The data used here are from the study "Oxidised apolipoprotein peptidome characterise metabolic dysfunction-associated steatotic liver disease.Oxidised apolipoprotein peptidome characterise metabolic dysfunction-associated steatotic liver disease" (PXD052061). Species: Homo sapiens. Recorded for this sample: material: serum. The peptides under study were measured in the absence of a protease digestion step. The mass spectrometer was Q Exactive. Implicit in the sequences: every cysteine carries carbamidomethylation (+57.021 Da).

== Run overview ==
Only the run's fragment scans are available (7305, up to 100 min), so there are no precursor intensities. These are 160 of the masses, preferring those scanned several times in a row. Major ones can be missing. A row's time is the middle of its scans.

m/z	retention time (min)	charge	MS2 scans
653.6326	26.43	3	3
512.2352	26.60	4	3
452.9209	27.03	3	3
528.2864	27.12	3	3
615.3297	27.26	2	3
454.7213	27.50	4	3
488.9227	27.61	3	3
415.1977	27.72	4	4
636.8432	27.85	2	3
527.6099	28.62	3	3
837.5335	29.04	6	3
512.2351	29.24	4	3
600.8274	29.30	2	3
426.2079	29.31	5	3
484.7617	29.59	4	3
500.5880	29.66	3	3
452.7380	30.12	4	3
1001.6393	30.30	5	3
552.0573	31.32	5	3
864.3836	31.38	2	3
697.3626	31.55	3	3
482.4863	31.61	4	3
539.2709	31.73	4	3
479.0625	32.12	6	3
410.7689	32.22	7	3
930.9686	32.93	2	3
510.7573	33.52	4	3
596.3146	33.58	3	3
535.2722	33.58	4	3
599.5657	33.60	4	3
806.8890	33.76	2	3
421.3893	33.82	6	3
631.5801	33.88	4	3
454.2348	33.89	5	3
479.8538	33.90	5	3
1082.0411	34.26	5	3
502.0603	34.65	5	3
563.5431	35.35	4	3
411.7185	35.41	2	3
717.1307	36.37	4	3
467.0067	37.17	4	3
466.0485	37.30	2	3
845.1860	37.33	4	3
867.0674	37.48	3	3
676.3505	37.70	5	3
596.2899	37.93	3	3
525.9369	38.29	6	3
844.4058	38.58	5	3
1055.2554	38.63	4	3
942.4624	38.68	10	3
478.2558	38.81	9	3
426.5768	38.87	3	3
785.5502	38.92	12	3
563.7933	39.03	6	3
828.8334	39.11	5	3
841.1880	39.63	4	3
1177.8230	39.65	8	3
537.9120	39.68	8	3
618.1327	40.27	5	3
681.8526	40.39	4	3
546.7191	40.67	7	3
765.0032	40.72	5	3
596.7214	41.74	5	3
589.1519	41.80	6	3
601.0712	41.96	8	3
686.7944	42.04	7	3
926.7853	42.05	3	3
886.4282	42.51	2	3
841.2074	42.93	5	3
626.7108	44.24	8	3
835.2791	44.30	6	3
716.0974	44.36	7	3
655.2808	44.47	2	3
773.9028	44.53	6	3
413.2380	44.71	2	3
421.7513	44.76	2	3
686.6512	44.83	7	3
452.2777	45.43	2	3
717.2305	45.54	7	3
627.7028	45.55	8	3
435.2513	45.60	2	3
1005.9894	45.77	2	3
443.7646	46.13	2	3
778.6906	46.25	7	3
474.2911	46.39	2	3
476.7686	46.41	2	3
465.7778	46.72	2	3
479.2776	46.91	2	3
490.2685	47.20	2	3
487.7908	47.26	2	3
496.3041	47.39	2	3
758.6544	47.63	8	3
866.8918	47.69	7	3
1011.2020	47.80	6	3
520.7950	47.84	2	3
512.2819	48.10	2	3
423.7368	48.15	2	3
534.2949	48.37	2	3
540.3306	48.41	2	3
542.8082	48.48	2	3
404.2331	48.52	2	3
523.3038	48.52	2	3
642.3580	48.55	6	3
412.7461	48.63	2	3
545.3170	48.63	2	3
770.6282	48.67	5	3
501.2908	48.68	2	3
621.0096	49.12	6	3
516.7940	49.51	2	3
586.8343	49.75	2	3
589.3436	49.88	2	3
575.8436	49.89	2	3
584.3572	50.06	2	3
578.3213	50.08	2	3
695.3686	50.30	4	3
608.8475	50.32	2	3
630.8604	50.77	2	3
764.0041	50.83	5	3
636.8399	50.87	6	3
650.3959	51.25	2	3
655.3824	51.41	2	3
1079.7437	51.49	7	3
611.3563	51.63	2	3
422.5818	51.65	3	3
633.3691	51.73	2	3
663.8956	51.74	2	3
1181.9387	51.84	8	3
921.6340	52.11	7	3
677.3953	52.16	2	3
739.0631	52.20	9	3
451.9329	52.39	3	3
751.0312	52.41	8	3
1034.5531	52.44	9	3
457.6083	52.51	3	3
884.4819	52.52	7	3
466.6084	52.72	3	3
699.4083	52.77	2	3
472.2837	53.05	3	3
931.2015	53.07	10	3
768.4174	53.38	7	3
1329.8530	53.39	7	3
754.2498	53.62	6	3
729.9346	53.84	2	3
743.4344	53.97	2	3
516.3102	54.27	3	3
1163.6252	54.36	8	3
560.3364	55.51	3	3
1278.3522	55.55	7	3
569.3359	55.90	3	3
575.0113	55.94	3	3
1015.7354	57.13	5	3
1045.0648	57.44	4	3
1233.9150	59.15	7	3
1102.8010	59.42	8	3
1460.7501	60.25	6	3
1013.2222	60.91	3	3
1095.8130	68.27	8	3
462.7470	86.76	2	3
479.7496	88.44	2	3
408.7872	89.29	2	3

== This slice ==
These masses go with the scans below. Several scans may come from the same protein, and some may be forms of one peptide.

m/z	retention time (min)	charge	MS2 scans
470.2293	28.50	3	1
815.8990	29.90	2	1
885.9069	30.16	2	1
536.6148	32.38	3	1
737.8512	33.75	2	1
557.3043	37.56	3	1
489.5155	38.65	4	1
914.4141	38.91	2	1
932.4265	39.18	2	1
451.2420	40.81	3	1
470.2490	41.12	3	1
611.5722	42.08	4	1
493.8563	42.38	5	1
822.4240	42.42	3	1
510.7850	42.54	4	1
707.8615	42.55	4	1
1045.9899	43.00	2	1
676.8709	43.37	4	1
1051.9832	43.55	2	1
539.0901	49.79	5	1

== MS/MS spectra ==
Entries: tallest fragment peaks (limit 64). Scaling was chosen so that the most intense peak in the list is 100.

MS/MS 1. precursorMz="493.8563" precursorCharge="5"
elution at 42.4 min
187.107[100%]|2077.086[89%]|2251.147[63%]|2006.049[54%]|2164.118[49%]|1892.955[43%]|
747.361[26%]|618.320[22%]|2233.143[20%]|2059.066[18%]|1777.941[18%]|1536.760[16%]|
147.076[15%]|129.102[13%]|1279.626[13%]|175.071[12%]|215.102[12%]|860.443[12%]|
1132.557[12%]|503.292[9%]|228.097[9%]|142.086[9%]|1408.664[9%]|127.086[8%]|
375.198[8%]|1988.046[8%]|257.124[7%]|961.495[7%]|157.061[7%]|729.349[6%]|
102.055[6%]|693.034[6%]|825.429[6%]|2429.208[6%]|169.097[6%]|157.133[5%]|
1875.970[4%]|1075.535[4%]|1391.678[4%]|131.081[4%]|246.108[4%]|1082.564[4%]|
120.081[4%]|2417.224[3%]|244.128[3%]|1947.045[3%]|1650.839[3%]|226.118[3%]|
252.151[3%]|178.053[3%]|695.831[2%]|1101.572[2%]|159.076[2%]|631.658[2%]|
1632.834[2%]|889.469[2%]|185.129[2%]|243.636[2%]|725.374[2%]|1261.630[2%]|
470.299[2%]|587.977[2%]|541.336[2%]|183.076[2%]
Possible identities:
  DVSSALDKLKEFGNTLEDKARE (firm)
Annotation:
| m/z | ion |
|---|---|
| 375.198 | y3 |
| 503.292 | y4 |
| 252.151 | y4^2+ |
| 618.320 | y5 |
| 747.361 | y6 |
| 860.443 | y7 |
| 961.495 | y8 |
| 1075.535 | y9 |
| 1132.557 | y10 |
| 1279.626 | y11 |
| 1408.664 | y12 |
| 1536.760 | y13 |
| 825.429 | y14^2+ |
| 1777.941 | y15 |
| 889.469 | y15^2+ |
| 1892.955 | y16 |
| 631.658 | y16^3+ |
| 2006.049 | y17 |
| 2077.086 | y18 |
| 693.034 | y18^3+ |
| 2164.118 | y19 |
| 1082.564 | y19^2+ |
| 2251.147 | y20 |
| 215.102 | b2 |
| 243.636 | y4-17^2+ |
| 729.349 | y6-18 |
| 695.831 | y12-18^2+ |
| 1988.046 | y17-18 |
| 2059.066 | y18-18 |
| 2233.143 | y20-18 |
| 187.107 | a2 |
| 131.081 | int(SA-28) |
| 147.076 | int(SS-28) |
| 157.061 | int(SS-18) |
| 157.133 | int(AL-28) |
| 159.076 | int(SA) |
| 175.071 | int(SS) |
| 185.129 | int(AL) |
| 228.097 | int(SSA-18) |
| 244.128 | int(DK) |
| 246.108 | int(SSA) |
| 470.299 | int(LDKL) |
| 102.055 | imm E |
| 120.081 | imm F |

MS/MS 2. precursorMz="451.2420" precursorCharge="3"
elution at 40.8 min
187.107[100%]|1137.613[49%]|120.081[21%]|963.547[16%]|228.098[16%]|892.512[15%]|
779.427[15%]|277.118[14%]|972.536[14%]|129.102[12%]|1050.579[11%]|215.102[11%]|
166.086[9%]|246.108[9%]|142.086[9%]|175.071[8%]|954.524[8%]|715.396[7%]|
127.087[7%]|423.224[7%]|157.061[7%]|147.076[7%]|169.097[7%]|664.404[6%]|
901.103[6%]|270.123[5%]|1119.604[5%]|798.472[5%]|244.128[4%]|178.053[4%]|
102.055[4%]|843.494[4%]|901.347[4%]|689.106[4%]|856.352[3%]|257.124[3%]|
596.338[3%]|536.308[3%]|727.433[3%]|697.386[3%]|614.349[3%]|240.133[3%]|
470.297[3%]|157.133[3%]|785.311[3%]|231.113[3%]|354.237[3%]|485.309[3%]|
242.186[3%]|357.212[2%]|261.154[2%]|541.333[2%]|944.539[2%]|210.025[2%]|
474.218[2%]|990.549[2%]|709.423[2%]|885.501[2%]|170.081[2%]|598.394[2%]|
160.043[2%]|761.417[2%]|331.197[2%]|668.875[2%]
Against scan 1, the neutral mass is about 1113.54 Da lighter. Recurring here: scan 1's b2. Moved by the same mass: that scan's y11 to 166.086 (y1 here), y13 to 423.224 (y3 here), y15 to 664.404 (y5 here), y16 to 779.427 (y6 here), y17 to 892.512 (y7 here).
Possible identities:
  DVSSALDKLKEF (firm)
Annotation:
| m/z | ion |
|---|---|
| 166.086 | y1 |
| 423.224 | y3 |
| 536.308 | y4 |
| 664.404 | y5 |
| 779.427 | y6 |
| 892.512 | y7 |
| 963.547 | y8 |
| 1050.579 | y9 |
| 1137.613 | y10 |
| 215.102 | b2 |
| 277.118 | y2-18 |
| 761.417 | y6-18 |
| 1119.604 | y10-18 |
| 187.107 | a2 |
| 147.076 | int(SS-28) |
| 157.061 | int(SS-18) |
| 175.071 | int(SS) |
| 228.098 | int(SSA-18) |
| 242.186 | int(KL) |
| 244.128 | int(DK) |
| 246.108 | int(SSA) |
| 357.212 | int(LDK) |
| 470.297 | int(LDKL) |
| 485.309 | int(DKLK) |
| 102.055 | imm E |
| 120.081 | imm F |

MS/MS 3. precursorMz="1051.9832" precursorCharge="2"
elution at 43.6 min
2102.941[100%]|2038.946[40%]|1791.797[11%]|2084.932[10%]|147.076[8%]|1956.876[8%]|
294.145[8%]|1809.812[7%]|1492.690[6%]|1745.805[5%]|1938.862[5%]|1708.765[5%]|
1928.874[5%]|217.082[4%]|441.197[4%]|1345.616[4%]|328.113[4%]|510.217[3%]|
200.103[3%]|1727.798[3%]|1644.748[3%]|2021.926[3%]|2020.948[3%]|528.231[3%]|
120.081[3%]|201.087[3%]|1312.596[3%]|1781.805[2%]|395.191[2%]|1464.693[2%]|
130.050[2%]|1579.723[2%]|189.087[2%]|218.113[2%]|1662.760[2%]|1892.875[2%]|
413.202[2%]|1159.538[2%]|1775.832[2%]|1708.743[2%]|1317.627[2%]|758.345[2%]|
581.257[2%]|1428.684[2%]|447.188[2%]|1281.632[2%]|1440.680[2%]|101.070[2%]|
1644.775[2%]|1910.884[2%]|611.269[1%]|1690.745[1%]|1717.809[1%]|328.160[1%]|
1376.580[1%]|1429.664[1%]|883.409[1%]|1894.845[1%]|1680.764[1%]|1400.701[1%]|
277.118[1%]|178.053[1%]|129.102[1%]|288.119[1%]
Possible identities:
  [Gln->pyro-Glu]-QSELSAKM[Oxidation]REWFSETFQ (firm)
Annotation:
| m/z | ion |
|---|---|
| 147.076 | y1 |
| 294.145 | y2 |
| 395.191 | y3 |
| 611.269 | y5 |
| 1376.580 | y10 |
| 1662.760 | y13 |
| 1775.832 | y14 |
| 328.113 | b3 |
| 441.197 | b4 |
| 528.231 | b5 |
| 1159.538 | b10 |
| 1345.616 | b11 |
| 1492.690 | b12 |
| 1579.723 | b13 |
| 1708.765 | b14 |
| 1809.812 | b15 |
| 1956.876 | b16 |
| 130.050 | y1-17 |
| 277.118 | y2-17 |
| 1312.596 | y10-64 |
| 1440.680 | y11-64 |
| 1644.748 | y13-18 |
| 510.217 | b5-18 |
| 581.257 | b6-18 |
| 1428.684 | b12-64 |
| 1644.775 | b14-64 |
| 1690.745 | b14-18 |
| 1745.805 | b15-64 |
| 1791.797 | b15-18 |
| 1892.875 | b16-64 |
| 1938.862 | b16-18 |
| 413.202 | a4 |
| 1317.627 | a11 |
| 1464.693 | a12 |
| 1680.764 | a14 |
| 1781.805 | a15 |
| 1928.874 | a16 |
| 2102.941 | precursor |
| 101.070 | imm Q |
| 120.081 | imm F |

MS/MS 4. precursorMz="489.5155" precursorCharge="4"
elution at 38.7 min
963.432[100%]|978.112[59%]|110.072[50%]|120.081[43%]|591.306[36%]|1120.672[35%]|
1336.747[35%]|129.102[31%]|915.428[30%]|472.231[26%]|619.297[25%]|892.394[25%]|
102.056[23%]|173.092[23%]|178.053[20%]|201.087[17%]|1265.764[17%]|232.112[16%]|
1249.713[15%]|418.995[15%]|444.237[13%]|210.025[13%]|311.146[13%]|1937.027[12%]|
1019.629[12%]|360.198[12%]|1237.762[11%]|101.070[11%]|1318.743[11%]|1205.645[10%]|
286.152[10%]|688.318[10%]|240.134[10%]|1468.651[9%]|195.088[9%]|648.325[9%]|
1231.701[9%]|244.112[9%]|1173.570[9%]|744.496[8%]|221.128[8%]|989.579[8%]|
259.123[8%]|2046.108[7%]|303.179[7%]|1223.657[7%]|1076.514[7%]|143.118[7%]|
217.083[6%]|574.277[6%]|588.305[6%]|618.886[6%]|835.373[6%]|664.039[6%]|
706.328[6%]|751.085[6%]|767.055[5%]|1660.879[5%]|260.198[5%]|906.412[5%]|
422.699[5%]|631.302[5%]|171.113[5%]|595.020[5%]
Possible identities:
  REWFSETFQKVKEKL (firm)
Annotation:
| m/z | ion |
|---|---|
| 260.198 | y2 |
| 744.496 | y6 |
| 1019.629 | y8 |
| 1120.672 | y9 |
| 1249.713 | y10 |
| 1336.747 | y11 |
| 286.152 | b2 |
| 472.231 | b3 |
| 619.297 | b4 |
| 706.328 | b5 |
| 835.373 | b6 |
| 1231.701 | y10-18 |
| 1318.743 | y11-18 |
| 688.318 | b5-18 |
| 444.237 | a3 |
| 591.306 | a4 |
| 101.070 | imm Q |
| 102.056 | imm E |
| 120.081 | imm F |

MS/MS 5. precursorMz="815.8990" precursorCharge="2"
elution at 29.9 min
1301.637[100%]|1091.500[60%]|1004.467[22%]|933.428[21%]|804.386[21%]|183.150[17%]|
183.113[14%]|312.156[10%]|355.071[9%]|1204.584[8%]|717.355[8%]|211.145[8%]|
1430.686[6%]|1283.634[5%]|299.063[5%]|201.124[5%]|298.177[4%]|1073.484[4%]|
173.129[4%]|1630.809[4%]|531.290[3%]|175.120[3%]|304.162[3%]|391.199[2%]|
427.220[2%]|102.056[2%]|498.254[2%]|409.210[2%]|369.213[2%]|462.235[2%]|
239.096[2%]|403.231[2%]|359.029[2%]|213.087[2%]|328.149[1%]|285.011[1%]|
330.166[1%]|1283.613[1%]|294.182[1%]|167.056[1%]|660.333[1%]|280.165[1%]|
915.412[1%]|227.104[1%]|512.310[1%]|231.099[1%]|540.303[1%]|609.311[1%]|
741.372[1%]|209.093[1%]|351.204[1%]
Possible identities:
  VTEPISAESGEQVER (firm)
Annotation:
| m/z | ion |
|---|---|
| 175.120 | y1 |
| 304.162 | y2 |
| 403.231 | y3 |
| 531.290 | y4 |
| 660.333 | y5 |
| 717.355 | y6 |
| 804.386 | y7 |
| 933.428 | y8 |
| 1004.467 | y9 |
| 1091.500 | y10 |
| 1204.584 | y11 |
| 1301.637 | y12 |
| 1430.686 | y13 |
| 201.124 | b2 |
| 330.166 | b3 |
| 427.220 | b4 |
| 540.303 | b5 |
| 915.412 | y8-18 |
| 1073.484 | y10-18 |
| 183.113 | b2-18 |
| 312.156 | b3-18 |
| 409.210 | b4-18 |
| 173.129 | a2 |
| 512.310 | a5 |
| 183.150 | int(PI-28) |
| 209.093 | int(EP-18) |
| 211.145 | int(PI) |
| 213.087 | int(TE-18) |
| 227.104 | int(EP) |
| 231.099 | int(TE) |
| 280.165 | int(PIS-18) |
| 298.177 | int(PIS) |
| 328.149 | int(TEP) |
| 369.213 | int(PISA) |
| 498.254 | int(PISAE) |
| 102.056 | imm E |

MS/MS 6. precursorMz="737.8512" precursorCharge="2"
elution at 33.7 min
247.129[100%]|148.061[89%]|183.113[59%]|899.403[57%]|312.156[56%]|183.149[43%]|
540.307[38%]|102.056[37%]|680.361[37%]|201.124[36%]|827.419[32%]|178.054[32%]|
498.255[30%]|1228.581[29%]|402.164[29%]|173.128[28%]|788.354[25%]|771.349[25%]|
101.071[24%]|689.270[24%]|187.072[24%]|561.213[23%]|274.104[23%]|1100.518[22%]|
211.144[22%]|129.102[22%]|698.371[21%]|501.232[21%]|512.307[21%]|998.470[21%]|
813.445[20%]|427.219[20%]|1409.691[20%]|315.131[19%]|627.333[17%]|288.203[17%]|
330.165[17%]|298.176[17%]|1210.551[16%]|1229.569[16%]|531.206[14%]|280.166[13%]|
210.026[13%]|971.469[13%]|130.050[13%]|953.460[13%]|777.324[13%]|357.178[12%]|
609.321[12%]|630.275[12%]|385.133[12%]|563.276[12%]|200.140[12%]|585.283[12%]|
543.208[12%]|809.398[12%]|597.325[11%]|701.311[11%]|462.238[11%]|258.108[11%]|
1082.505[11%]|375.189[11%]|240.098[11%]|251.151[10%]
Against scan 5, the neutral mass is about 156.10 Da lighter. Recurring here: scan 5's b2, b3, b4 and b5. Shifted by that mass: scan 5's y2 to 148.061 (y1 here), y3 to 247.129 (y2 here), y4 to 375.189 (y3 here), y8 to 777.324 (y7 here).
Possible identities:
  VTEPISAESGEQVE (firm)
Annotation:
| m/z | ion |
|---|---|
| 148.061 | y1 |
| 247.129 | y2 |
| 375.189 | y3 |
| 777.324 | y7 |
| 201.124 | b2 |
| 330.165 | b3 |
| 427.219 | b4 |
| 540.307 | b5 |
| 627.333 | b6 |
| 698.371 | b7 |
| 827.419 | b8 |
| 971.469 | b10 |
| 1100.518 | b11 |
| 1228.581 | b12 |
| 130.050 | y1-18 |
| 357.178 | y3-18 |
| 630.275 | y6-18 |
| 183.113 | b2-18 |
| 312.156 | b3-18 |
| 609.321 | b6-18 |
| 680.361 | b7-18 |
| 809.398 | b8-18 |
| 953.460 | b10-18 |
| 1082.505 | b11-18 |
| 1210.551 | b12-18 |
| 173.128 | a2 |
| 512.307 | a5 |
| 183.149 | int(PI-28) |
| 187.072 | int(GE) |
| 211.144 | int(PI) |
| 240.098 | int(EQ-18) |
| 258.108 | int(EQ) |
| 274.104 | int(ESG) |
| 280.166 | int(PIS-18) |
| 298.176 | int(PIS) |
| 315.131 | int(GEQ) |
| 402.164 | int(SGEQ) |
| 498.255 | int(PISAE) |
| 101.071 | imm Q |
| 102.056 | imm E |

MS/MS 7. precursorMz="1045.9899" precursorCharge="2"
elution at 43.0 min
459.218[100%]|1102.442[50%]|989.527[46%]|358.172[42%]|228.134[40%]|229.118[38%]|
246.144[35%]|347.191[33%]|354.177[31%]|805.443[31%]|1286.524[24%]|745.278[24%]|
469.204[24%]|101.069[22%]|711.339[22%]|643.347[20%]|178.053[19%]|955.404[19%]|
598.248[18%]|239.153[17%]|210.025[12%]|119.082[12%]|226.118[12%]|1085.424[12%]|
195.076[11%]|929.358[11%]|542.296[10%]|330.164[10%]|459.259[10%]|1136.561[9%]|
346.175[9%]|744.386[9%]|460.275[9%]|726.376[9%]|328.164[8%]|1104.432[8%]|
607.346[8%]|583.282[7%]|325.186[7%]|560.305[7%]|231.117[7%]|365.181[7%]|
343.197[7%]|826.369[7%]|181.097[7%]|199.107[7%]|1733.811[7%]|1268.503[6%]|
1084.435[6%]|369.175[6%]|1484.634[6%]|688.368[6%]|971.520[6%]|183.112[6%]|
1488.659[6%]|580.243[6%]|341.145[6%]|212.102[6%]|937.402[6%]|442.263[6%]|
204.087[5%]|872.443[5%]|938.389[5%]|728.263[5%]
Possible identities:
  TQQPQQDEM[Oxidation]PSPTFLTQV (firm)
Annotation:
| m/z | ion |
|---|---|
| 246.144 | y2 |
| 347.191 | y3 |
| 460.275 | y4 |
| 607.346 | y5 |
| 805.443 | y7 |
| 989.527 | y9 |
| 1136.561 | y10 |
| 1733.811 | y15 |
| 358.172 | b3 |
| 583.282 | b5 |
| 711.339 | b6 |
| 826.369 | b7 |
| 955.404 | b8 |
| 1102.442 | b9 |
| 1286.524 | b11 |
| 1484.634 | b13 |
| 228.134 | y2-18 |
| 229.118 | y2-17 |
| 330.164 | y3-17 |
| 442.263 | y4-18 |
| 971.520 | y9-18 |
| 212.102 | b2-18 |
| 341.145 | b3-17 |
| 937.402 | b8-18 |
| 938.389 | b8-17 |
| 1084.435 | b9-18 |
| 1085.424 | b9-17 |
| 181.097 | int(PT-18) |
| 199.107 | int(PT) |
| 226.118 | int(QP) |
| 325.186 | int(LTQ-18) |
| 328.164 | int(PTF-18) |
| 343.197 | int(LTQ) |
| 346.175 | int(PTF) |
| 354.177 | int(QQP) |
| 459.259 | int(PTFL) |
| 469.204 | int(PQQD) |
| 560.305 | int(PTFLT) |
| 598.248 | int(PQQDE) |
| 643.347 | int(PSPTFL) |
| 688.368 | int(PTFLTQ) |
| 745.278 | int(PQQDEM[Oxidation]) |
| 101.069 | imm Q |

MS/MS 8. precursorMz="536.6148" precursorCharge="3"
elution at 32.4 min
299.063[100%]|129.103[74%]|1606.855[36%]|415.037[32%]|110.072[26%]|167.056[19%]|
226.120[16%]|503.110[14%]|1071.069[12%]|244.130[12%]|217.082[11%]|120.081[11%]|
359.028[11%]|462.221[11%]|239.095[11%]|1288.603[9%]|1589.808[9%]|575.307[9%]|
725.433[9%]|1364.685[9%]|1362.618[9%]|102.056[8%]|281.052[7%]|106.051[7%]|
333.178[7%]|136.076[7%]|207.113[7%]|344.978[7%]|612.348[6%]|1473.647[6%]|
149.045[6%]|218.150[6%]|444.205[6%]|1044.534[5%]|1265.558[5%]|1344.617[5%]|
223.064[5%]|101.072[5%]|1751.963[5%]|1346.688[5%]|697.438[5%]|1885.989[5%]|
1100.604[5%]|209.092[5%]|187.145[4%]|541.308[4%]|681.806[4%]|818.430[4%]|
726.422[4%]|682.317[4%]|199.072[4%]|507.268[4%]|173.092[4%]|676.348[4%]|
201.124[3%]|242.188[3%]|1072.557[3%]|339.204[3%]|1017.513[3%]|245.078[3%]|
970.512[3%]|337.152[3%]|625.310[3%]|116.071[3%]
Possible identities:
  DKLKEFGNTLEDKA (firm)
Annotation:
| m/z | ion |
|---|---|
| 218.150 | y2 |
| 333.178 | y3 |
| 462.221 | y4 |
| 575.307 | y5 |
| 676.348 | y6 |
| 1364.685 | y12 |
| 244.130 | b2 |
| 818.430 | b7 |
| 201.124 | y2-17 |
| 444.205 | y4-18 |
| 1346.688 | y12-18 |
| 226.120 | b2-18 |
| 339.204 | b3-18 |
| 102.056 | imm E |
| 120.081 | imm F |

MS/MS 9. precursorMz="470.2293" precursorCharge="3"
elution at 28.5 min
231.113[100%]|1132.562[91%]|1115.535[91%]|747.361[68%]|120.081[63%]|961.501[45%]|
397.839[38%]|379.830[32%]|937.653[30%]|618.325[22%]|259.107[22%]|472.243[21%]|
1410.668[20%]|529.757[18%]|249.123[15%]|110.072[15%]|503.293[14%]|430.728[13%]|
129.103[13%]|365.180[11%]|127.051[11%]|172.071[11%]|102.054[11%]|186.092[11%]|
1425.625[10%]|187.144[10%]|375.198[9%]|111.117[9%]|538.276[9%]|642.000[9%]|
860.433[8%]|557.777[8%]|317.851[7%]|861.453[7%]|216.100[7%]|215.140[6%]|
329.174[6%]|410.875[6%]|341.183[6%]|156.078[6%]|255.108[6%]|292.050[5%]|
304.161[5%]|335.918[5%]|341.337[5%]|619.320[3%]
Against scan 1, this peptide measures about 1056.58 Da lighter. Shared peaks include that scan's y3, y4, y5, y6, y7, y8 and y10.
Possible identities:
  EFGNTLEDKARE (firm)
Annotation:
| m/z | ion |
|---|---|
| 304.161 | y2 |
| 375.198 | y3 |
| 503.293 | y4 |
| 618.325 | y5 |
| 747.361 | y6 |
| 860.433 | y7 |
| 430.728 | y7^2+ |
| 961.501 | y8 |
| 538.276 | y9^2+ |
| 1132.562 | y10 |
| 365.180 | y6-18^2+ |
| 472.243 | y8-18^2+ |
| 529.757 | y9-17^2+ |
| 1115.535 | y10-17 |
| 557.777 | y10-18^2+ |
| 259.107 | b2-18 |
| 102.054 | a1 |
| 249.123 | a2 |
| 172.071 | int(GN) |
| 187.144 | int(TL-28) |
| 215.140 | int(TL) |
| 216.100 | int(NT) |
| 120.081 | imm F |

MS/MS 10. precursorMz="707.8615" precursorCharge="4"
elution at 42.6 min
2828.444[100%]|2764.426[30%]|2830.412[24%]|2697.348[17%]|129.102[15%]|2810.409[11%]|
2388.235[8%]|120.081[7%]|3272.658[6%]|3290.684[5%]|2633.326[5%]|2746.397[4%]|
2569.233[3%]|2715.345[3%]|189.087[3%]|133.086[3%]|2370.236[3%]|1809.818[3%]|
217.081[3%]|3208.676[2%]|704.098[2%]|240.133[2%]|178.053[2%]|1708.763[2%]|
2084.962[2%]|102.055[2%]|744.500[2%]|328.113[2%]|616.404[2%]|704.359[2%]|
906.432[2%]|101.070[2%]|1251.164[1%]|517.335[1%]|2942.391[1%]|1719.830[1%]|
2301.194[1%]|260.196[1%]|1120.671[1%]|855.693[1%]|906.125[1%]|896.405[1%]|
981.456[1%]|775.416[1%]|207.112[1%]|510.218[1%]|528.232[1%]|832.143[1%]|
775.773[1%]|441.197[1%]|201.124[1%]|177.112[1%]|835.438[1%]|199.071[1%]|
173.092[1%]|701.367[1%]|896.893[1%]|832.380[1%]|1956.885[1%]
Relative to scan 3, the neutral mass is about 725.47 Da heavier. Recurring here: that scan's b3, b4, b5, b14, b15 and b16. Moved by the same mass: scan 3's y3 to 1120.671 (y9 here), y13 to 2388.235 (y19 here).
Possible identities:
  [Gln->pyro-Glu]-QSELSAKM[Oxidation]REWFSETFQKVKEKL (firm)
Annotation:
| m/z | ion |
|---|---|
| 260.196 | y2 |
| 517.335 | y4 |
| 616.404 | y5 |
| 744.500 | y6 |
| 1120.671 | y9 |
| 835.438 | y13^2+ |
| 701.367 | y16^3+ |
| 2301.194 | y18 |
| 2388.235 | y19 |
| 1251.164 | y20^2+ |
| 199.071 | b2 |
| 328.113 | b3 |
| 441.197 | b4 |
| 528.232 | b5 |
| 1708.763 | b14 |
| 1809.818 | b15 |
| 1956.885 | b16 |
| 2084.962 | b17 |
| 2569.233 | b21 |
| 2697.348 | b22 |
| 2370.236 | y19-18 |
| 510.218 | b5-18 |
| 896.405 | b15-18^2+ |
| 896.893 | b15-17^2+ |
| 2633.326 | b22-64 |
| 2828.444 | precursor |
| 101.070 | imm Q |
| 102.055 | imm E |
| 120.081 | imm F |

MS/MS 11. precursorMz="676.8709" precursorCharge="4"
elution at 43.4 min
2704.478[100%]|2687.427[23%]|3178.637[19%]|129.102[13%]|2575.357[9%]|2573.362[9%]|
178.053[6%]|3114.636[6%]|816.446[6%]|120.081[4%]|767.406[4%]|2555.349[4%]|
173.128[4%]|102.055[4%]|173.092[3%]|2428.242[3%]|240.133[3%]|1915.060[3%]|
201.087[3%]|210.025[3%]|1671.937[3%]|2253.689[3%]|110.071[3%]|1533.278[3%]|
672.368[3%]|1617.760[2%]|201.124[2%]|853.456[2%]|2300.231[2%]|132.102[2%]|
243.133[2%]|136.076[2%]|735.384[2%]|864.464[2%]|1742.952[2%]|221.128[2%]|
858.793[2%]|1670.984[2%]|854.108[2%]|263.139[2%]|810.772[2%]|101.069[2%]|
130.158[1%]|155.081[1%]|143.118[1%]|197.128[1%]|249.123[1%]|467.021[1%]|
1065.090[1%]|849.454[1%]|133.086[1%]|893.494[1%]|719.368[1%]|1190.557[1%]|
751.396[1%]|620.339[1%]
Possible identities:
  KEFGNTLEDKARELISRIKQSEL (good)
Annotation:
| m/z | ion |
|---|---|
| 132.102 | y1 |
| 1670.984 | y14 |
| 1915.060 | y16 |
| 1065.090 | y18^2+ |
| 2300.231 | y20 |
| 816.446 | y21^3+ |
| 2573.362 | b22 |
| 243.133 | y2-18 |
| 240.133 | b2-18 |
| 2555.349 | b22-18 |
| 672.368 | precursor-18^4+ |
| 101.069 | imm Q |
| 102.055 | imm E |
| 120.081 | imm F |

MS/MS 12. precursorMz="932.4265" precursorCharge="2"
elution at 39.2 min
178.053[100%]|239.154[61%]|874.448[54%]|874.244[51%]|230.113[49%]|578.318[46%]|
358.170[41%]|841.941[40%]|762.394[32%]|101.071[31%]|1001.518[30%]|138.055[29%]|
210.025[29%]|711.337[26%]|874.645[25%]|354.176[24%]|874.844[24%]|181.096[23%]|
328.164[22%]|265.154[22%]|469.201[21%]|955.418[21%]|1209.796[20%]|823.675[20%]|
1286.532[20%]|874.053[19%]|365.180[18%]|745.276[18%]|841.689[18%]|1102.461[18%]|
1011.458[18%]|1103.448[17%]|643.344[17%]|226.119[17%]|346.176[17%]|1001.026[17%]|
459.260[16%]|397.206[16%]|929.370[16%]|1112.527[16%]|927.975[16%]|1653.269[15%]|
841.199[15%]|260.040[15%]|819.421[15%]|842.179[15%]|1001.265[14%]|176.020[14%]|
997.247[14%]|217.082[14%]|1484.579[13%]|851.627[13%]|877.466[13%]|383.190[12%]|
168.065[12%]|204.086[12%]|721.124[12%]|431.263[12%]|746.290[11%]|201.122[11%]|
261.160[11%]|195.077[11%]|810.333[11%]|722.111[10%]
Compared with scan 7, this peptide measures about 227.13 Da lighter. The peaks in common include scan 7's b3, b6, b8, b9 and b11. Moved by the same mass: scan 7's y7 to 578.318 (y5 here), y9 to 762.394 (y7 here).
Possible identities:
  TQQPQQDEM[Oxidation]PSPTFLT (good)
Annotation:
| m/z | ion |
|---|---|
| 578.318 | y5 |
| 762.394 | y7 |
| 230.113 | b2 |
| 358.170 | b3 |
| 711.337 | b6 |
| 955.418 | b8 |
| 1102.461 | b9 |
| 1286.532 | b11 |
| 101.071 | imm Q |

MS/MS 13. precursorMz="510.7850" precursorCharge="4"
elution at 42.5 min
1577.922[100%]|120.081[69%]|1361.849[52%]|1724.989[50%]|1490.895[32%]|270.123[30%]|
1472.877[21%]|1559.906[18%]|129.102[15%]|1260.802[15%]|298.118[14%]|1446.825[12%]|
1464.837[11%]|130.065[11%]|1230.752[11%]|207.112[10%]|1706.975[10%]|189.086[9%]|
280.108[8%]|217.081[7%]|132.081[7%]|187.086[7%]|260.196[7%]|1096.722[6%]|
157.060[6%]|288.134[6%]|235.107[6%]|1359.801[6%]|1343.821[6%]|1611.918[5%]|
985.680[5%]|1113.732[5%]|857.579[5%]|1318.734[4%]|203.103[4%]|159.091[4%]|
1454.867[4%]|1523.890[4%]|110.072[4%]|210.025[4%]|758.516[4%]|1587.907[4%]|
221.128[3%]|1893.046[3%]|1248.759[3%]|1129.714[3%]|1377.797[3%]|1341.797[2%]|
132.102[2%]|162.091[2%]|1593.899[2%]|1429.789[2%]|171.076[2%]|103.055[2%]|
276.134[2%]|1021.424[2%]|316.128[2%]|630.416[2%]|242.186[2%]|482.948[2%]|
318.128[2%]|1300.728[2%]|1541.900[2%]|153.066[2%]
Possible identities:
  EWFSETFQKVKEKLKI (firm)
Annotation:
| m/z | ion |
|---|---|
| 132.102 | y1 |
| 260.196 | y2 |
| 630.416 | y5 |
| 758.516 | y6 |
| 857.579 | y7 |
| 985.680 | y8 |
| 1113.732 | y9 |
| 1260.802 | y10 |
| 1361.849 | y11 |
| 1490.895 | y12 |
| 1577.922 | y13 |
| 1724.989 | y14 |
| 316.128 | b2 |
| 242.186 | y2-18 |
| 1472.877 | y12-18 |
| 1559.906 | y13-18 |
| 1706.975 | y14-18 |
| 1893.046 | y15-18 |
| 298.118 | b2-18 |
| 288.134 | a2 |
| 189.086 | int(SE-28) |
| 207.112 | int(FS-28) |
| 217.081 | int(SE) |
| 235.107 | int(FS) |
| 276.134 | int(FQ) |
| 318.128 | int(SET) |
| 120.081 | imm F |
| 159.091 | imm W |

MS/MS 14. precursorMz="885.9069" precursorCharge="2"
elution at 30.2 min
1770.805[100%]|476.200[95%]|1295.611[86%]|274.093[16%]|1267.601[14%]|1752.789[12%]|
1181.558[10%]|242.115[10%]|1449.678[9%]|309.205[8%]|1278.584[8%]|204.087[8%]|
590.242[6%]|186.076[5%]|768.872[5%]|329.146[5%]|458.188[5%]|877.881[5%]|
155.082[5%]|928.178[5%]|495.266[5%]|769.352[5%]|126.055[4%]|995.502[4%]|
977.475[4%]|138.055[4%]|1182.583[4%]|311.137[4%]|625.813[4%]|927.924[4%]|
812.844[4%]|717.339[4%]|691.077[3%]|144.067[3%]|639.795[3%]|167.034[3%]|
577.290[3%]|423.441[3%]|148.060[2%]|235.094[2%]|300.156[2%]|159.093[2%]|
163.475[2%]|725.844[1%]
Possible identities:
  PGSPRPGSTGTWNPGSSE (firm)
Annotation:
| m/z | ion |
|---|---|
| 148.060 | y1 |
| 235.094 | y2 |
| 476.200 | y5 |
| 590.242 | y6 |
| 155.082 | b2 |
| 242.115 | b3 |
| 495.266 | b5 |
| 995.502 | b11 |
| 1181.558 | b12 |
| 1295.611 | b13 |
| 1449.678 | b15 |
| 768.872 | b16^2+ |
| 458.188 | y5-18 |
| 977.475 | b11-18 |
| 1278.584 | b13-17 |
| 639.795 | b13-17^2+ |
| 1770.805 | precursor |
| 329.146 | int(PGSS) |
| 159.093 | imm W |

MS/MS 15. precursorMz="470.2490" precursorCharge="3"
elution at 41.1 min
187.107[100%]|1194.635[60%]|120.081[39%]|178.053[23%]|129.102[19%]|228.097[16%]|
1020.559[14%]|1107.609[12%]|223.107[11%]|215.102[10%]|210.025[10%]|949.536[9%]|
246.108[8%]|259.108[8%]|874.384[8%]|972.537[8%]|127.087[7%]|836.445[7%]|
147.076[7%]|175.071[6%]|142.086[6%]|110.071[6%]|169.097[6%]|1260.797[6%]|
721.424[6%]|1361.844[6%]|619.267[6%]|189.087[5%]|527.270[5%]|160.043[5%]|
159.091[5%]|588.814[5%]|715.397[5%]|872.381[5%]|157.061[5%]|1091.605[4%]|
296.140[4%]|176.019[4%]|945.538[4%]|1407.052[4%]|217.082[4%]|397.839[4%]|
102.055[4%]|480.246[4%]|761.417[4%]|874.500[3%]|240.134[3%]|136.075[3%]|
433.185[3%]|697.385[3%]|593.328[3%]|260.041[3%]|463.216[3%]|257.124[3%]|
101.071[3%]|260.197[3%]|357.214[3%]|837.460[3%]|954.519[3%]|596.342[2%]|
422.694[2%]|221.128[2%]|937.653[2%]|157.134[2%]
Against scan 2, the neutral mass is about 57.02 Da heavier. Shared peaks include that scan's b2. Moved by the same mass: scan 2's y1 to 223.107 (y2 here), y3 to 480.246 (y4 here), y4 to 593.328 (y5 here), y5 to 721.424 (y6 here), y6 to 836.445 (y7 here).
Possible identities:
  DVSSALDKLKEFG (firm)
Annotation:
| m/z | ion |
|---|---|
| 223.107 | y2 |
| 480.246 | y4 |
| 593.328 | y5 |
| 721.424 | y6 |
| 836.445 | y7 |
| 949.536 | y8 |
| 1020.559 | y9 |
| 1107.609 | y10 |
| 1194.635 | y11 |
| 215.102 | b2 |
| 463.216 | y4-17 |
| 588.814 | y11-18^2+ |
| 187.107 | a2 |
| 147.076 | int(SS-28) |
| 157.061 | int(SS-18) |
| 175.071 | int(SS) |
| 228.097 | int(SSA-18) |
| 246.108 | int(SSA) |
| 357.214 | int(LDK) |
| 102.055 | imm E |
| 120.081 | imm F |

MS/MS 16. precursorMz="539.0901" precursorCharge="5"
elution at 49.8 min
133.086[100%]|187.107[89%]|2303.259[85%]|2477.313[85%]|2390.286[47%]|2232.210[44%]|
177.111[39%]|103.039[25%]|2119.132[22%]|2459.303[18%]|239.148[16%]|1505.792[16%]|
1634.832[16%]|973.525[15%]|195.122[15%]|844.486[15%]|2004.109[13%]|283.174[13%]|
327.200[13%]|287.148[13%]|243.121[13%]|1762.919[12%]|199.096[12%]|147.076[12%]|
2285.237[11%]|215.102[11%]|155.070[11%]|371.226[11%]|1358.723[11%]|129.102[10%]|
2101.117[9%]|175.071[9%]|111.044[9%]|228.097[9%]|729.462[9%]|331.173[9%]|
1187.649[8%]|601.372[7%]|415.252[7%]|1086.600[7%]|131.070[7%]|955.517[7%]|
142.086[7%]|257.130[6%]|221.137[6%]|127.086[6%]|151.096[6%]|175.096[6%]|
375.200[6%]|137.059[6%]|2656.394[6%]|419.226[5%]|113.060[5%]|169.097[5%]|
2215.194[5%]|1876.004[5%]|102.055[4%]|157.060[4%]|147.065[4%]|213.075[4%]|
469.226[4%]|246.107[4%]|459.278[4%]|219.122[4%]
Against scan 1, this peptide measures about 226.17 Da heavier. The peaks in common include that scan's b2. Shifted by that mass: scan 1's y3 to 601.372 (y5 here), y4 to 729.462 (y6 here), y5 to 844.486 (y7 here), y6 to 973.525 (y8 here), y7 to 1086.600 (y9 here).
Possible identities:
  DVSSALDKLKEFGNTLEDKARELI (firm)
Annotation:
| m/z | ion |
|---|---|
| 601.372 | y5 |
| 729.462 | y6 |
| 844.486 | y7 |
| 973.525 | y8 |
| 1086.600 | y9 |
| 1187.649 | y10 |
| 1358.723 | y12 |
| 1505.792 | y13 |
| 1634.832 | y14 |
| 1762.919 | y15 |
| 1876.004 | y16 |
| 2004.109 | y17 |
| 2119.132 | y18 |
| 2232.210 | y19 |
| 2303.259 | y20 |
| 2390.286 | y21 |
| 2477.313 | y22 |
| 215.102 | b2 |
| 955.517 | y8-18 |
| 2101.117 | y18-18 |
| 2215.194 | y19-17 |
| 2285.237 | y20-18 |
| 2459.303 | y22-18 |
| 187.107 | a2 |
| 147.076 | int(SS-28) |
| 157.060 | int(SS-18) |
| 175.071 | int(SS) |
| 228.097 | int(SSA-18) |
| 246.107 | int(SSA) |
| 371.226 | int(LKE) |
| 102.055 | imm E |

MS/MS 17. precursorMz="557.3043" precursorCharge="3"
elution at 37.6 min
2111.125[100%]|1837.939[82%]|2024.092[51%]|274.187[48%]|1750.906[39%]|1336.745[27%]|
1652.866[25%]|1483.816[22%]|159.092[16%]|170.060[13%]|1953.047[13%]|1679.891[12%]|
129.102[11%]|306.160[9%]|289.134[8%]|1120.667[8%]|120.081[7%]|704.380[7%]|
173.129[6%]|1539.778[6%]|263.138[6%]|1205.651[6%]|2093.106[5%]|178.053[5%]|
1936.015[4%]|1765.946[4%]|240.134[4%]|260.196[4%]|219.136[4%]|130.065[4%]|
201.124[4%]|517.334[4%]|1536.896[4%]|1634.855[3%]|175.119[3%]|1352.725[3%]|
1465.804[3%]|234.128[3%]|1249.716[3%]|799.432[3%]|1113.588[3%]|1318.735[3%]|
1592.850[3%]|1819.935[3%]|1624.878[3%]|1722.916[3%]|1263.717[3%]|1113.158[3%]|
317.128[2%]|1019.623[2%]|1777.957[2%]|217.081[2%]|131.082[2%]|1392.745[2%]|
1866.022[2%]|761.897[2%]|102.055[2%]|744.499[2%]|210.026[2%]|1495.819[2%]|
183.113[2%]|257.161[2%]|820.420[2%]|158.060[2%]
Against scan 4, this peptide measures about 285.14 Da lighter. The peaks in common include scan 4's y2, y6, y8, y9, y10 and y11.
Possible identities:
  WFSETFQKVKEKL (firm)
Annotation:
| m/z | ion |
|---|---|
| 260.196 | y2 |
| 517.334 | y4 |
| 744.499 | y6 |
| 1019.623 | y8 |
| 1120.667 | y9 |
| 1249.716 | y10 |
| 1336.745 | y11 |
| 1483.816 | y12 |
| 1318.735 | y11-18 |
| 1465.804 | y12-18 |
| 306.160 | a2 |
| 102.055 | imm E |
| 120.081 | imm F |
| 159.092 | imm W |

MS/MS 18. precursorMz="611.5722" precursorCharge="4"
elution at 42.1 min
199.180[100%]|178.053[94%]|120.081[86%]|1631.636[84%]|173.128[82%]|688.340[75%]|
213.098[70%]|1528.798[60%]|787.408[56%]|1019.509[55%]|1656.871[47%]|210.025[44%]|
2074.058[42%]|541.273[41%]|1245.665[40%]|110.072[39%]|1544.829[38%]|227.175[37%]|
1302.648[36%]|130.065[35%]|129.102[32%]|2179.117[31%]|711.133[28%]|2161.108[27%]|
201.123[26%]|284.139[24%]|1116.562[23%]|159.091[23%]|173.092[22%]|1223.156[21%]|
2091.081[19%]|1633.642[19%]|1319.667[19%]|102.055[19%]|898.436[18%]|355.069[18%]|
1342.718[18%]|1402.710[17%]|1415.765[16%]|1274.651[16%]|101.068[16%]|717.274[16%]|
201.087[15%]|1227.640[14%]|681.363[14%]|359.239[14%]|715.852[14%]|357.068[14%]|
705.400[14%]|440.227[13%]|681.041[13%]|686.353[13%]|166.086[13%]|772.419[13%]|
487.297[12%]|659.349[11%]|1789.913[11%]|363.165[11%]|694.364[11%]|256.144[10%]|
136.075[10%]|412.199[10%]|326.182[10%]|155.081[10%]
Possible identities:
  IIGGQKAKMGNFPWQVFTNIHG (good)
Annotation:
| m/z | ion |
|---|---|
| 213.098 | y2 |
| 326.182 | y3 |
| 440.227 | y4 |
| 541.273 | y5 |
| 688.340 | y6 |
| 787.408 | y7 |
| 227.175 | b2 |
| 1245.665 | b12 |
| 1342.718 | b13 |
| 1528.798 | b14 |
| 1656.871 | b15 |
| 898.436 | y8-17 |
| 199.180 | a2 |
| 363.165 | int(FTN) |
| 412.199 | int(PWQ) |
| 110.072 | imm H |
| 120.081 | imm F |
| 159.091 | imm W |

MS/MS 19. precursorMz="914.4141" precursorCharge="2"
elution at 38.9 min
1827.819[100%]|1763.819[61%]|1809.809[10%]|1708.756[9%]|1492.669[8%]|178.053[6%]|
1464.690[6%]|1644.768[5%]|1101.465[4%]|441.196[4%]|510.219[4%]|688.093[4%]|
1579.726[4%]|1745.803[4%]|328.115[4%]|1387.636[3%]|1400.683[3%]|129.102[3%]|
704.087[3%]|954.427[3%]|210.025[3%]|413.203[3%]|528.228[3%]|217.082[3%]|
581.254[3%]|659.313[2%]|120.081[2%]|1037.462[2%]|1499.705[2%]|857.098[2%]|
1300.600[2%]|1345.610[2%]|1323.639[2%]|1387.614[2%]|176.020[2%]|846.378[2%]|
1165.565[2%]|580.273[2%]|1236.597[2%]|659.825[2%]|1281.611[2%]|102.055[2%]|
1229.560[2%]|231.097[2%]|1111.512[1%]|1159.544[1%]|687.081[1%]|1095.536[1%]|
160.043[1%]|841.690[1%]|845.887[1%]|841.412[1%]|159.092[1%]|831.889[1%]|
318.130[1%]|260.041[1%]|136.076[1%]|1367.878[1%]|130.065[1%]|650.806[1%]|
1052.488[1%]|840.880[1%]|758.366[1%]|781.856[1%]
Compared with scan 3, the neutral mass is about 275.14 Da lighter. The peaks in common include scan 3's b3, b4, b5, b10, b11, b12, b13 and b14. Moved by the same mass: that scan's y10 to 1101.465 (y8 here), y13 to 1387.636 (y11 here).
Possible identities:
  [Gln->pyro-Glu]-QSELSAKM[Oxidation]REWFSET (firm)
Annotation:
| m/z | ion |
|---|---|
| 954.427 | y7 |
| 1101.465 | y8 |
| 1229.560 | y9 |
| 1300.600 | y10 |
| 650.806 | y10^2+ |
| 1387.636 | y11 |
| 328.115 | b3 |
| 441.196 | b4 |
| 528.228 | b5 |
| 1159.544 | b10 |
| 580.273 | b10^2+ |
| 1345.610 | b11 |
| 1492.669 | b12 |
| 1579.726 | b13 |
| 1708.756 | b14 |
| 102.055 | y1-18 |
| 231.097 | y2-18 |
| 318.130 | y3-18 |
| 1037.462 | y8-64 |
| 1165.565 | y9-64 |
| 1236.597 | y10-64 |
| 1323.639 | y11-64 |
| 510.219 | b5-18 |
| 581.254 | b6-18 |
| 1095.536 | b10-64 |
| 781.856 | b13-17^2+ |
| 1644.768 | b14-64 |
| 845.887 | b14-18^2+ |
| 846.378 | b14-17^2+ |
| 413.203 | a4 |
| 1464.690 | a12 |
| 1827.819 | precursor |
| 120.081 | imm F |
| 159.092 | imm W |

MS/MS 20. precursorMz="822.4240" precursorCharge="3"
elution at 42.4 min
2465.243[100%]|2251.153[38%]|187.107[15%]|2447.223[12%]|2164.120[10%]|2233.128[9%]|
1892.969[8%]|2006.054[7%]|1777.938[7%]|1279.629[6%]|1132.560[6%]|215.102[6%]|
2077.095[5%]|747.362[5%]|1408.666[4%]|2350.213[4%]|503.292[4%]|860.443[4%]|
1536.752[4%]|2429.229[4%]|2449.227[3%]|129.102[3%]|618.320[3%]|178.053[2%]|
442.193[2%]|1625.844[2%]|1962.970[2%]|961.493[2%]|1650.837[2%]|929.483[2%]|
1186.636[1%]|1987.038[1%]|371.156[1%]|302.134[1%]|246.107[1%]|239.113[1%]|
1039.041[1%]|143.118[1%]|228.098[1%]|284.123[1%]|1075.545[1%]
The same neutral mass as scan 1, in a different charge state and at about the same time. The peaks in common include scan 1's y12, y13, y15, y16, y17, y18, y19 and y20.
Possible identities:
  DVSSALDKLKEFGNTLEDKARE (firm)
Annotation:
| m/z | ion |
|---|---|
| 503.292 | y4 |
| 618.320 | y5 |
| 747.362 | y6 |
| 860.443 | y7 |
| 961.493 | y8 |
| 1075.545 | y9 |
| 1132.560 | y10 |
| 1279.629 | y11 |
| 1408.666 | y12 |
| 1536.752 | y13 |
| 1777.938 | y15 |
| 1892.969 | y16 |
| 2006.054 | y17 |
| 2077.095 | y18 |
| 1039.041 | y18^2+ |
| 2164.120 | y19 |
| 2251.153 | y20 |
| 2350.213 | y21 |
| 215.102 | b2 |
| 302.134 | b3 |
| 929.483 | b9 |
| 1186.636 | b11 |
| 1962.970 | b18 |
| 2233.128 | y20-18 |
| 284.123 | b3-18 |
| 371.156 | b4-18 |
| 442.193 | b5-18 |
| 187.107 | a2 |
| 2465.243 | precursor |
| 228.098 | int(SSA-18) |
| 246.107 | int(SSA) |

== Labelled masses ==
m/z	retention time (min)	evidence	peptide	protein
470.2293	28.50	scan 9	EFGNTLEDKARE	APOC1
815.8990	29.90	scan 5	VTEPISAESGEQVER	APOL1
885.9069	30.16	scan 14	PGSPRPGSTGTWNPGSSE	FGA
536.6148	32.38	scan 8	DKLKEFGNTLEDKA	APOC1
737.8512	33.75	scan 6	VTEPISAESGEQVE	APOL1
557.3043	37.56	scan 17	WFSETFQKVKEKL	APOC1
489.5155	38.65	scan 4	REWFSETFQKVKEKL	APOC1
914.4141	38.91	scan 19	[Gln->pyro-Glu]-QSELSAKM[Oxidation]REWFSET	APOC1
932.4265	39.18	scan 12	TQQPQQDEM[Oxidation]PSPTFLT	APOC2
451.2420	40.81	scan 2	DVSSALDKLKEF	APOC1
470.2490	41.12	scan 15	DVSSALDKLKEFG	APOC1
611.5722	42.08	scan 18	IIGGQKAKMGNFPWQVFTNIHG	C1R
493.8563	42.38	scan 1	DVSSALDKLKEFGNTLEDKARE	APOC1
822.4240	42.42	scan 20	DVSSALDKLKEFGNTLEDKARE	APOC1
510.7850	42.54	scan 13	EWFSETFQKVKEKLKI	APOC1
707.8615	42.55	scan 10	[Gln->pyro-Glu]-QSELSAKM[Oxidation]REWFSETFQKVKEKL	APOC1
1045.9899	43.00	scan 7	TQQPQQDEM[Oxidation]PSPTFLTQV	APOC2
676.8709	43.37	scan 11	KEFGNTLEDKARELISRIKQSEL	APOC1
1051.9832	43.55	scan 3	[Gln->pyro-Glu]-QSELSAKM[Oxidation]REWFSETFQ	APOC1
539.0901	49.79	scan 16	DVSSALDKLKEFGNTLEDKARELI	APOC1

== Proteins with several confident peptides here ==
- Scans 1, 2, 3, 4, 8, 9, 10, 11, 13, 15, 16, 17, 19 and 20: 13 peptides of Apolipoprotein C-I (APOC1, P02654). These scans cover residues 29-81 of its 83 residues.
- Scans 5 and 6: 2 peptides of Apolipoprotein L1 (APOL1, O14791). These scans cover residues 306-320 of its 398 residues.
- Scans 7 and 12: 2 peptides of Apolipoprotein C-II (APOC2, P02655). These scans cover residues 23-40 of its 101 residues.